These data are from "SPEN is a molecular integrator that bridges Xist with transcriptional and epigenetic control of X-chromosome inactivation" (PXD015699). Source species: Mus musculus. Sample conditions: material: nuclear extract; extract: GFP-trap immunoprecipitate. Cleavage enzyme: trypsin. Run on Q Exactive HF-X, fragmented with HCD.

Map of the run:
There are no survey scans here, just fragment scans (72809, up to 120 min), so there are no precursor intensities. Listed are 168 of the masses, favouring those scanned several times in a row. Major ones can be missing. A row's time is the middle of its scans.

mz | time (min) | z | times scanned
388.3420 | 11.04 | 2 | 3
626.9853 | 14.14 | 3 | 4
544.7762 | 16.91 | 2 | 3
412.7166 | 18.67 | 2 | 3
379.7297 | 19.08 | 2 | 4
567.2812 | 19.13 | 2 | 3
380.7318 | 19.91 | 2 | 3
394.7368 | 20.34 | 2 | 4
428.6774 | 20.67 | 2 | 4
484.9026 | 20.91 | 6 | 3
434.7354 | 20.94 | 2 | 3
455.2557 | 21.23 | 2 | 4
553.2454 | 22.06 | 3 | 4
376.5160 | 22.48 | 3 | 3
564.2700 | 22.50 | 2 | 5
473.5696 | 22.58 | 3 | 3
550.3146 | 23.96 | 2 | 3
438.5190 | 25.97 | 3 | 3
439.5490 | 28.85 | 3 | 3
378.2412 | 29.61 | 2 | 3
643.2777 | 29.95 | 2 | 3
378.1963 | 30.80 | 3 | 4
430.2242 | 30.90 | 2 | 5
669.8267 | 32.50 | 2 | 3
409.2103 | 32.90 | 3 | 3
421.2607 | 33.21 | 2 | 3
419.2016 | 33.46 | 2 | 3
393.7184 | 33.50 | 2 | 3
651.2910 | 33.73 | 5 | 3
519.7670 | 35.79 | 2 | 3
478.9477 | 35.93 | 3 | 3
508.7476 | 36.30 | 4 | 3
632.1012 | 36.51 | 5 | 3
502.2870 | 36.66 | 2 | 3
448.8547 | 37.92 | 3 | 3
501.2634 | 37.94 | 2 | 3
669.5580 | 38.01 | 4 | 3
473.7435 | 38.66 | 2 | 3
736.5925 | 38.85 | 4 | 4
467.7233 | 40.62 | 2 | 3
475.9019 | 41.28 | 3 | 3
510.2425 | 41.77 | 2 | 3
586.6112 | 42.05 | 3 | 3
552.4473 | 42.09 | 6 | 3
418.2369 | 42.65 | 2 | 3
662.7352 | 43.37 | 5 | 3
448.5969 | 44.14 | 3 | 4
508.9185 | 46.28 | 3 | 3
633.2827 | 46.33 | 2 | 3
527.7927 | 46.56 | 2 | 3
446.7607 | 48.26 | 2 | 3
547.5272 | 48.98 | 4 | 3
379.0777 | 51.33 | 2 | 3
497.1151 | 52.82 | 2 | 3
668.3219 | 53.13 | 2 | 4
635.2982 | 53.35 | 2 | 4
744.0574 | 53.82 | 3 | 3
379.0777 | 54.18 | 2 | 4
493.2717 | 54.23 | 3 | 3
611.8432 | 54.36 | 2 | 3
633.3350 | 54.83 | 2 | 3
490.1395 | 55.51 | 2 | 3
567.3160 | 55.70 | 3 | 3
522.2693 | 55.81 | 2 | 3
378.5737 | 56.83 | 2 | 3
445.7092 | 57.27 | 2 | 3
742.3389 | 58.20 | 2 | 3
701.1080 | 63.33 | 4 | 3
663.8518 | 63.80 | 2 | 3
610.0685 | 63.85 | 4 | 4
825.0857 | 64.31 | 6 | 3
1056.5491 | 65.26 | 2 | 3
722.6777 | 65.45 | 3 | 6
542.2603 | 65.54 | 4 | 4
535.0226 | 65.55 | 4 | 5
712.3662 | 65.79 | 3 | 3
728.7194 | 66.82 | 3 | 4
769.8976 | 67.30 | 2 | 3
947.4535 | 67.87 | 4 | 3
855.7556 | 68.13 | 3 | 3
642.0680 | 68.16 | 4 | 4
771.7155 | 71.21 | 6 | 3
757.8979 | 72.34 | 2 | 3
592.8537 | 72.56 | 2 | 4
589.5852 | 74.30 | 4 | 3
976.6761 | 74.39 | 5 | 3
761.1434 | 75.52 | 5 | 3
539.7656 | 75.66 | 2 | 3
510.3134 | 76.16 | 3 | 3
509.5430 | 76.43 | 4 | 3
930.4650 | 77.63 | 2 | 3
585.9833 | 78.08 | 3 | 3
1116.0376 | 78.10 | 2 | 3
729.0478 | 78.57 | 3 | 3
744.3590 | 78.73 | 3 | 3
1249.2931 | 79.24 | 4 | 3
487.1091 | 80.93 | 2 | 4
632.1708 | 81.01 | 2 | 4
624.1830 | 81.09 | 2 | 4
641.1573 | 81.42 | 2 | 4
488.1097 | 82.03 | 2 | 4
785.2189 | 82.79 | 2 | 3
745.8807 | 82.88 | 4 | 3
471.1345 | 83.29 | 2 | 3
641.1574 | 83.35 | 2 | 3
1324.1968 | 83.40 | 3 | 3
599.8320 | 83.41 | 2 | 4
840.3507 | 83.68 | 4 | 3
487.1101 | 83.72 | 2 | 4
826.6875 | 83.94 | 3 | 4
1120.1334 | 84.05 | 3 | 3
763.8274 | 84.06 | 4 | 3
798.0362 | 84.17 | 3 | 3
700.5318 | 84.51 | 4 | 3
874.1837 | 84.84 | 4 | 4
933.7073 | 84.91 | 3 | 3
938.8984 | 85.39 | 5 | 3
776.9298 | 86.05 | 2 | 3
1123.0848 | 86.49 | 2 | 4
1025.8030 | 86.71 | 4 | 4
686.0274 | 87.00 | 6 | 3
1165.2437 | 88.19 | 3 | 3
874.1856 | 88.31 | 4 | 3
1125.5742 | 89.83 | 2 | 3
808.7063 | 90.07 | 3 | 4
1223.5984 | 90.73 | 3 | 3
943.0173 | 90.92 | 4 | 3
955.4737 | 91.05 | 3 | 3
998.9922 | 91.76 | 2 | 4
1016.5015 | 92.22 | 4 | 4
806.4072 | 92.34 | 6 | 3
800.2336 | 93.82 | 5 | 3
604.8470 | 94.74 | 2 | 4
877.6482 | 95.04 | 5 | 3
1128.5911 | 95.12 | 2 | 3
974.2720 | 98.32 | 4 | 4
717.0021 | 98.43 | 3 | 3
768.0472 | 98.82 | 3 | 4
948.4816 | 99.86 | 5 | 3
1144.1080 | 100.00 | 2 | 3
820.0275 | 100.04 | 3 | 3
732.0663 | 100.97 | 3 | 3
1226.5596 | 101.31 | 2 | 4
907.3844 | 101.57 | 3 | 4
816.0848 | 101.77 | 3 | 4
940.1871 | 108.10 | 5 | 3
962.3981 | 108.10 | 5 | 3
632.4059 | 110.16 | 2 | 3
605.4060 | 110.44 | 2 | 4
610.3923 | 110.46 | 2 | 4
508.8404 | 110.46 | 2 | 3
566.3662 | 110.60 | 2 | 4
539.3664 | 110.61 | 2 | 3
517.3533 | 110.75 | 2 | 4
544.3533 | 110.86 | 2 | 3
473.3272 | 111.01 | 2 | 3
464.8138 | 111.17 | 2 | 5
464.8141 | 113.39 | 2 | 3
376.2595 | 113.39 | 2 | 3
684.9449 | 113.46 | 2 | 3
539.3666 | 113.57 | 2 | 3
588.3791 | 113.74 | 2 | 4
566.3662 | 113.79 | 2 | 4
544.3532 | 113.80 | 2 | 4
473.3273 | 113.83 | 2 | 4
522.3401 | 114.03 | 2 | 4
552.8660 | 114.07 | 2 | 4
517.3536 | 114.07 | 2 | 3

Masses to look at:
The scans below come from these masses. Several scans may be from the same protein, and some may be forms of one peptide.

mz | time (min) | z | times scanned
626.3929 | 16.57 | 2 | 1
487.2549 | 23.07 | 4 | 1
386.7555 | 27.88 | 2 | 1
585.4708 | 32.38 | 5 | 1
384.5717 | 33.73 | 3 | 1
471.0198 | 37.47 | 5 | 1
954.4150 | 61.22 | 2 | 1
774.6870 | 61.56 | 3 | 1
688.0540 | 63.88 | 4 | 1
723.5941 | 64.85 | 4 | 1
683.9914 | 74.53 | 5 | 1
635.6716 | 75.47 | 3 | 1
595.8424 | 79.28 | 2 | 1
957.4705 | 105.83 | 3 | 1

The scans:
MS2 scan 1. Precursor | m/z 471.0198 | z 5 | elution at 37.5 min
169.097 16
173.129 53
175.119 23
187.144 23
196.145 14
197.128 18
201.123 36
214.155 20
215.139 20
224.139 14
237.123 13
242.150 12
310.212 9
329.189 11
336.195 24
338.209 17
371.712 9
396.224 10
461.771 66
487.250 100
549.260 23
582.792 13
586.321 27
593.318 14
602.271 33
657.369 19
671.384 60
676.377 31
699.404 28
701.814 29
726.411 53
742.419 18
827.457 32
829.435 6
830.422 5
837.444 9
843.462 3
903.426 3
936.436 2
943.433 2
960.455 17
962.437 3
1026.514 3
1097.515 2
Interpreted peaks: 602.27 (b5) | 701.81 (y12 2+) | 175.12 (y1) | 549.26 (y9 2+) | 657.37 (y5) | 960.46 (y8) | 329.19 (y5 2+) | 903.43 (y7) | 1097.52 (y9) | 943.43 (y8-NH3)
Top candidate: MREANFTVSSMHGDMPQKER
Estimated confidence: strong
Other contenders: none in contention

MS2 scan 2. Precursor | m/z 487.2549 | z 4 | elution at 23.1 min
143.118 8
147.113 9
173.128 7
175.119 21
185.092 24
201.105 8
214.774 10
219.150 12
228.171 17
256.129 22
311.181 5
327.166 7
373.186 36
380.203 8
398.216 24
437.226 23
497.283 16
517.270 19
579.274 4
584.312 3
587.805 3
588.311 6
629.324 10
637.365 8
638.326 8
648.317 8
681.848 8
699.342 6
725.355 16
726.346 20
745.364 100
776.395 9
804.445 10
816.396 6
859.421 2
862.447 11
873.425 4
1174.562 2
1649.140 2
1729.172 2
Interpreted peaks: 398.22 (b4) | 725.36 (y12 2+) | 497.28 (b5) | 629.32 (y10-H2O 2+) | 147.11 (y1) | 681.85 (y11 2+) | 380.20 (b4-H2O) | 638.33 (y10 2+) | 327.17 (b7-H2O 2+) | 311.18 (b3) | 587.81 (y9 2+) | 584.31 (b6)
Top candidate: RPGSVSSTDQERELKEK
Estimated confidence: strong
Other contenders: none in contention

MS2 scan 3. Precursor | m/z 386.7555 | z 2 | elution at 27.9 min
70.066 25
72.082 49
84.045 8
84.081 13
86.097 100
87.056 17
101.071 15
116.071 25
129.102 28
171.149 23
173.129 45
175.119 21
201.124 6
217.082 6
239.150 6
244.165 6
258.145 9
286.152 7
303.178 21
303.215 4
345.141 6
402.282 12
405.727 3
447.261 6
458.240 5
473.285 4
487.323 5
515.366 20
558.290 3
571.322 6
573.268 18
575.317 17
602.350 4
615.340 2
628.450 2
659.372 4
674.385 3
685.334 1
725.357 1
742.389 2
Interpreted peaks: 86.10 (Imm-L/I) | 72.08 (Imm-V) | 129.10 (y1-H2O) | 515.37 (y4) | 84.08 (Imm-K-NH3) | 402.28 (y3) | 258.15 (b3) | 303.22 (y2) | 628.45 (y5)
Top candidate: SGLLVRK
Estimated confidence: strong
Other contenders: none in contention

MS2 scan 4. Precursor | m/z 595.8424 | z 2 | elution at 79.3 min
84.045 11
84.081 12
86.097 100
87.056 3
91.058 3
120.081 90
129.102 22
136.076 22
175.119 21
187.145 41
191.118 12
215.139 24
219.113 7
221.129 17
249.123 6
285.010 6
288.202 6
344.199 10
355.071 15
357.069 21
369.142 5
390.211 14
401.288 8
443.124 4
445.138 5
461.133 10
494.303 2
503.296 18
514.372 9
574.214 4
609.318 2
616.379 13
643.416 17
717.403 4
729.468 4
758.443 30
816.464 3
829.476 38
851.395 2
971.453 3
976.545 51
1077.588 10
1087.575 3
Interpreted peaks: 86.10 (Imm-L/I) | 120.08 (Imm-F) | 976.55 (y8) | 187.15 (a2) | 829.48 (y7) | 758.44 (y6) | 215.14 (b2) | 175.12 (y1) | 643.42 (y5) | 221.13 (int TF-CO) | 191.12 (int FA-CO) | 84.05 (Imm-E-H2O) | 1077.59 (y9) | 344.20 (b3-H2O) | 514.37 (y4) | 401.29 (y3) | 219.11 (int FA) | 249.12 (int TF) | 288.20 (y2)
Top candidate: LTFADELILR
Estimated confidence: very strong
Other contenders: none in contention

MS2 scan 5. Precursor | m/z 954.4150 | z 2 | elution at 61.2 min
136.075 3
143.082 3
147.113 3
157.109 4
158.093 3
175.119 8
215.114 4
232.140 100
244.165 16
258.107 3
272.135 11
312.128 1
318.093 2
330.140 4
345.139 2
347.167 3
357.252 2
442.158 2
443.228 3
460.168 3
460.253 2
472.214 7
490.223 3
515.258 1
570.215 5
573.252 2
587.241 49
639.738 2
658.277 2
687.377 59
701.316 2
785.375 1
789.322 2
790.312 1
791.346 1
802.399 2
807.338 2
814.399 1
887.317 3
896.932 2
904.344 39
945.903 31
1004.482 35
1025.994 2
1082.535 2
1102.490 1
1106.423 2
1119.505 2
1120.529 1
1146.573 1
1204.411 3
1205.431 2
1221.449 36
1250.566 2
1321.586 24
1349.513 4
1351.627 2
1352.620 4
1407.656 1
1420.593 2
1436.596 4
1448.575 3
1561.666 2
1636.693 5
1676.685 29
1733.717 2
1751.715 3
Interpreted peaks: 232.14 (y2) | 687.38 (y7) | 587.24 (b5) | 904.34 (b8) | 1221.45 (b11) | 1004.48 (y10) | 945.90 (prec-NH3 2+) | 1676.69 (b16) | 1321.59 (y13) | 272.14 (b2) | 175.12 (y1) | 472.21 (b4) | 1636.69 (y16) | 570.22 (b5-NH3) | 157.11 (y1-H2O) | 215.11 (y2-NH3) | 330.14 (y3-NH3) | 1349.51 (b13) | 158.09 (y1-NH3) | 887.32 (b8-NH3) | 443.23 (y4-NH3) | 1448.58 (b14) | 347.17 (y3) | 1751.72 (y17) | 639.74 (b12 2+) | 1119.51 (y11) | 658.28 (b6) | 789.32 (b7) | 1106.42 (b10) | 1561.67 (b15) | 460.25 (y4) | 802.40 (y8) | 1733.72 (b17) | 785.38 (y8-NH3) | 1102.49 (y11-NH3)
Top candidate: RDAEDAMDAMDGAVLDGR
Estimated confidence: very strong
Other contenders: none in contention

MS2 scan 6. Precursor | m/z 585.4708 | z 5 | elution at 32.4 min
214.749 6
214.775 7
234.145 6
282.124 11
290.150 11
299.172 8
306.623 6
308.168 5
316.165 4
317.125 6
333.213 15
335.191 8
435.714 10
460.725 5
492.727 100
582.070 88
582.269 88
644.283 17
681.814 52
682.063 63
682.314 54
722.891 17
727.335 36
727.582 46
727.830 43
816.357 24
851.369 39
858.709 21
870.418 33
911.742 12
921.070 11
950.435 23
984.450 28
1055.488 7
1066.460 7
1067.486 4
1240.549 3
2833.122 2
Interpreted peaks: -
Top candidate: unidentified

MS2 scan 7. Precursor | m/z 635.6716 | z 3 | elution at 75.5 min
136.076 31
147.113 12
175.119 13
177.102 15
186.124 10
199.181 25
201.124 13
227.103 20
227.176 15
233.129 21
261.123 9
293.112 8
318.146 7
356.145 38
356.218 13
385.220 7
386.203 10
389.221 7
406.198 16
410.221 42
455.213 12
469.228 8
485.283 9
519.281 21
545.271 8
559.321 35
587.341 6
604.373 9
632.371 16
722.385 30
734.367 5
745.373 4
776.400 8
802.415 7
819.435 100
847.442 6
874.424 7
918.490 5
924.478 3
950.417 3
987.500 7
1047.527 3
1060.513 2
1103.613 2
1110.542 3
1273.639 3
Interpreted peaks: 819.44 (y7) | 410.22 (y7 2+) | 356.15 (int PEE) | 559.32 (y5) | 136.08 (Imm-Y) | 722.39 (y6) | 199.18 (a2) | 519.28 (b4) | 233.13 (int PY-CO) | 227.10 (int PE) | 632.37 (b5) | 406.20 (int LEY) | 227.18 (b2) | 356.22 (b3) | 455.21 (int PEEV) | 147.11 (y1) | 386.20 (y3-NH3) | 604.37 (a5) | 261.12 (int PY) | 293.11 (int EY) | 469.23 (int LPEE) | 545.27 (int PYGVQ) | 318.15 (int PYG) | 385.22 (y3-H2O) | 987.50 (b8) | 802.42 (y7-NH3) | 1273.64 (y11)
Top candidate: LLEYLPEEVPYGVQQK
Estimated confidence: very strong
Other contenders: none in contention

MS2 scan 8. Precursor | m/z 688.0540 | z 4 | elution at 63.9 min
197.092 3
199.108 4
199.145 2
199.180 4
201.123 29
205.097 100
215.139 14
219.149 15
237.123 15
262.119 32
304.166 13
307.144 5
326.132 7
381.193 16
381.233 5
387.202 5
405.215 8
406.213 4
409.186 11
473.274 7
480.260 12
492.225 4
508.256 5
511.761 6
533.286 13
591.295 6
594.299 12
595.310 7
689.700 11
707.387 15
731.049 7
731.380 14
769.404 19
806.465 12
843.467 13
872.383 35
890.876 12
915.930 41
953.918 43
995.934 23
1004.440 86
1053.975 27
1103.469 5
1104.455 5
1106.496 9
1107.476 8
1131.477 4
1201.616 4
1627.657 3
Interpreted peaks: -
Top candidate: unidentified

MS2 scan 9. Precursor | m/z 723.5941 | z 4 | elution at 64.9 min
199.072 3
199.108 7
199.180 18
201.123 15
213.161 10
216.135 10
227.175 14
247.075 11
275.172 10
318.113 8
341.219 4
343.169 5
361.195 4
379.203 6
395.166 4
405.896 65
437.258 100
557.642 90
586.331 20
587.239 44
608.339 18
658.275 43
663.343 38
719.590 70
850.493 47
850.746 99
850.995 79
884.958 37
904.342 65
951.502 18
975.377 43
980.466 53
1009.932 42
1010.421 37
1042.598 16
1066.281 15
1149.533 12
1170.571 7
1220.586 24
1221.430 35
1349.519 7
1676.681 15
Against scan 5, the neutral mass is about 983.53 Da heavier. Recurring here: scan 5's b5, b6, b8, b11, b13 and b16.
Interpreted peaks: 437.26 (y7 2+) | 557.64 (y15 3+) | 405.90 (y10 3+) | 904.34 (b8) | 587.24 (b5) | 658.28 (b6) | 975.38 (b9) | 1009.93 (b19 2+) | 663.34 (y18 3+) | 884.96 (y16-NH3 2+) | 1221.43 (b11) | 608.34 (y10 2+) | 1676.68 (b16) | 247.08 (int MD) | 213.16 (int VL) | 318.11 (int DAM) | 1349.52 (b13) | 343.17 (b3) | 395.17 (b7 2+) | 341.22 (int GAVL)
Top candidate: RDAEDAMDAMDGAVLDGRELRVQMAR
Estimated confidence: strong
Other contenders: none in contention

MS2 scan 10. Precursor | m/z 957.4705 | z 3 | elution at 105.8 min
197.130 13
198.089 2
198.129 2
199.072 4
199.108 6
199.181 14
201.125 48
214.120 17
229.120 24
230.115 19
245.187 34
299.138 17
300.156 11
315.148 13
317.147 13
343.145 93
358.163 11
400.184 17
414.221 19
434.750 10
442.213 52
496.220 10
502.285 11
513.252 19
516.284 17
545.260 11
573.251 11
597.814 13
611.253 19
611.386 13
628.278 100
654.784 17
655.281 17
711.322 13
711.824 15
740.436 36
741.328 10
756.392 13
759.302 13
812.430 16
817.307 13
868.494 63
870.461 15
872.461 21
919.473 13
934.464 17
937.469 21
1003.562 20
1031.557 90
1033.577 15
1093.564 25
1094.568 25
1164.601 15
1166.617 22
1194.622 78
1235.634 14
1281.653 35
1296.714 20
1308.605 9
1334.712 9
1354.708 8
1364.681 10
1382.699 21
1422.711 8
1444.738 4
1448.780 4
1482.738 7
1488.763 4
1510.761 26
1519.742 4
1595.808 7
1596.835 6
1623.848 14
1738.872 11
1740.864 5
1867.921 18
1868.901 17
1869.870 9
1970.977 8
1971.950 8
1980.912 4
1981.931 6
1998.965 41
Interpreted peaks: 628.28 (int PMNVAD) | 343.15 (int PMN) | 1031.56 (b8) | 1194.62 (b9) | 868.49 (b7) | 442.21 (int PMNV) | 1998.97 (b16) | 740.44 (b6) | 1281.65 (b10) | 245.19 (y2) | 1510.76 (b12) | 872.46 (y8) | 1382.70 (b11) | 1003.56 (a8) | 513.25 (int PMNVA) | 1867.92 (b15) | 400.18 (int NVAD) | 516.28 (b8 2+) | 299.14 (int STQ-H2O) | 934.46 (b15 2+) | 812.43 (b13 2+) | 199.18 (a2) | 1623.85 (b13) | 597.81 (b9 2+) | 317.15 (int STQ) | 611.39 (b5) | 300.16 (int ADL) | 1738.87 (b14) | 358.16 (int DIE) | 1364.68 (b11-H2O) | 434.75 (b7 2+) | 1354.71 (a11) | 1981.93 (b16-NH3)
Top candidate: ILRDIEQYYSTQIDEMPMNVADLI
Estimated confidence: very strong
Other contenders: none in contention

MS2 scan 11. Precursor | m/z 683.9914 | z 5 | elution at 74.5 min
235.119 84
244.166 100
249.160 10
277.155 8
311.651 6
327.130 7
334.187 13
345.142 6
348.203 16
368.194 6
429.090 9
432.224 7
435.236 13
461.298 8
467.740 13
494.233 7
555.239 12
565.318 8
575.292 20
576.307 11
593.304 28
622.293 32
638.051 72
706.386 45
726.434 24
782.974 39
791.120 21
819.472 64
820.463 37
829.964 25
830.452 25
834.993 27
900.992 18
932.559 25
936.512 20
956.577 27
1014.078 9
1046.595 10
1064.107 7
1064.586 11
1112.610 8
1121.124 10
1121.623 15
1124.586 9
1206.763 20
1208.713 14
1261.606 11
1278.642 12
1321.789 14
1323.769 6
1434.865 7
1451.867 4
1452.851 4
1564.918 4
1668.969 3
Interpreted peaks: 244.17 (y2) | 638.05 (y18 3+) | 819.47 (b8) | 782.97 (y15 2+) | 593.30 (int PHVTSA) | 956.58 (y18 2+) | 932.56 (b9) | 726.43 (y14 2+) | 1206.76 (y11) | 348.20 (int IPH) | 435.24 (int PHVT) | 334.19 (int PHV) | 1046.60 (b10) | 1014.08 (y19 2+) | 565.32 (b11-H2O 2+) | 327.13 (int NTE-H2O) | 345.14 (int NTE) | 1564.92 (y15) | 1451.87 (y14)
Top candidate: LIPHVTSAINTELDPHILSASPSVISRPIIPK
Estimated confidence: strong
Other contenders: none in contention

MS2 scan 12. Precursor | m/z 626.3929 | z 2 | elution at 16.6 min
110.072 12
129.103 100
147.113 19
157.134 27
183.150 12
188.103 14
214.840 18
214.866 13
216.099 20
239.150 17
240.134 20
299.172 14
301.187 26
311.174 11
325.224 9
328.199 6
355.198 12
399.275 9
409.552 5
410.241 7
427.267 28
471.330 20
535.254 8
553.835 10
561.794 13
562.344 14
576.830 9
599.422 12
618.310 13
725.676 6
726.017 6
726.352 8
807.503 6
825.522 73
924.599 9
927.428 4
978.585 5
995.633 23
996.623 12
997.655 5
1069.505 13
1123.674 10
Interpreted peaks: 129.10 (y1-H2O) | 825.52 (y7) | 427.27 (b4) | 995.63 (y9) | 471.33 (y4) | 240.13 (b2-NH3) | 147.11 (y1) | 239.15 (b2-H2O) | 299.17 (int QAV) | 562.34 (y10 2+) | 355.20 (int PEK) | 599.42 (y5) | 311.17 (b3-NH3) | 1123.67 (y10) | 553.84 (y10-NH3 2+) | 325.22 (int KPV) | 399.28 (a4) | 924.60 (y8) | 410.24 (b4-NH3) | 328.20 (b3) | 807.50 (y7-H2O) | 978.59 (y9-NH3)
Top candidate: KQAVPEKPVKK
Estimated confidence: very strong
Other contenders: none in contention

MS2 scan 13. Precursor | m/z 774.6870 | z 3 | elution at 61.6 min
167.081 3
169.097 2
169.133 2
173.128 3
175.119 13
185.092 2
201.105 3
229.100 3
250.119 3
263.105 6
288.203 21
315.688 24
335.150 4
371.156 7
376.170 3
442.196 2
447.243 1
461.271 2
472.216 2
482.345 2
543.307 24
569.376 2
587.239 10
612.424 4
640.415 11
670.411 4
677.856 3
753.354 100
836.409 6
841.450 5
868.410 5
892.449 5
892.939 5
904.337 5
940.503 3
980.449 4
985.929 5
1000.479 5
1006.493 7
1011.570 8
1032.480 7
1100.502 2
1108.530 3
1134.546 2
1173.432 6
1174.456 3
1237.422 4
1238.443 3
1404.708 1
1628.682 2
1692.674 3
Relative to scan 5, this peptide measures about 414.22 Da heavier. Recurring here: scan 5's b4, b5, b8 and y1.
Interpreted peaks: 753.35 (prec-CH4SO 3+) | 315.69 (y5 2+) | 543.31 (y10 2+) | 288.20 (y2) | 175.12 (y1) | 587.24 (b5) | 1011.57 (y9-NH3) | 836.41 (y16-CH4SO 2+) | 904.34 (b8) | 868.41 (y16 2+) | 841.45 (y7-NH3) | 1692.67 (b16) | 1628.68 (b16-CH4SO) | 472.22 (b4)
Top candidate: RDAEDAMDAM[+15.9949]DGAVLDGRELR
Estimated confidence: strong
Other contenders: none in contention
Probably co-isolated: RVIISAPSADAPMFVMGVNHEKYDNSLK (4+), giving 461.27 (y4) | 482.35 (b4) | 569.38 (b5) | 640.42 (b6)

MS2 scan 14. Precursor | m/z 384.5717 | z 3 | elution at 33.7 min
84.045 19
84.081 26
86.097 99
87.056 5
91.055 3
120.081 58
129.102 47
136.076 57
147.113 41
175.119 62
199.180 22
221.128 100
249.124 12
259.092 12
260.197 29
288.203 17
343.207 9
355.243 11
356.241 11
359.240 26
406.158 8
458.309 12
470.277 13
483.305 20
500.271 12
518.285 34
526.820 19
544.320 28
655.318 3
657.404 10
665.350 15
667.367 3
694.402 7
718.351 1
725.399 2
Interpreted peaks: 86.10 (Imm-L/I) | 175.12 (y1) | 359.24 (y3) | 483.31 (b4) | 526.82 (y9 2+) | 288.20 (y2) | 470.28 (y8 2+) | 458.31 (y4) | 694.40 (b6) | 87.06 (Imm-N)
Top candidate: VLRNPNVALR
Estimated confidence: very strong
Other contenders: none in contention

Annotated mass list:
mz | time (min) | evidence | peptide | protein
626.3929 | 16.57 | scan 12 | KQAVPEKPVKK | Sub1
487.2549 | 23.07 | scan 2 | RPGSVSSTDQERELKEK | Irf2bpl
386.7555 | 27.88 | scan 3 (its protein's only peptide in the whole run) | SGLLVRK | Col6a4 (rests on one peptide)
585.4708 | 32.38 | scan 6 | unassigned | -
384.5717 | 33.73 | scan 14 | VLRNPNVALR | Iqgap3
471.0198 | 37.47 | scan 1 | MREANFTVSSMHGDMPQKER | Eif4a3
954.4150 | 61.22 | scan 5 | RDAEDAMDAMDGAVLDGR | Srsf2
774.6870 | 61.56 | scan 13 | RDAEDAMDAM[+15.9949]DGAVLDGRELR | Srsf2
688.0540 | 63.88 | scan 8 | unassigned | -
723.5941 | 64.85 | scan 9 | RDAEDAMDAMDGAVLDGRELRVQMAR | Srsf2
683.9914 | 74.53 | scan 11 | LIPHVTSAINTELDPHILSASPSVISRPIIPK | Isoform 2 of Uncharacterized protein KIAA1958 homolog (Q8C4P0-2) (or a close relative)
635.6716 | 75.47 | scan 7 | LLEYLPEEVPYGVQQK | Eral1
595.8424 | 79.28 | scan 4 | LTFADELILR | Isoform 2 of Uncharacterized protein KIAA1958 homolog (Q8C4P0-2)
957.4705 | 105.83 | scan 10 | ILRDIEQYYSTQIDEMPMNVADLI | Eif4a3

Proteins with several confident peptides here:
- Scans 1 and 10: 2 peptides of Eukaryotic initiation factor 4A-III (Eif4a3, Q91VC3). These scans cover residues 297-316 and 388-411 of its 411 residues.
- Scans 4 and 11: 2 peptides of Isoform 2 of Uncharacterized protein KIAA1958 homolog (Q8C4P0-2). These scans cover residues 252-283 and 520-529 of its 737 residues. 1 of the peptides could also come from a close relative.
- Scans 5, 9 and 13: 3 peptides of Serine/arginine-rich splicing factor 2 (Srsf2, Q62093). These scans cover residues 66-91 of its 221 residues.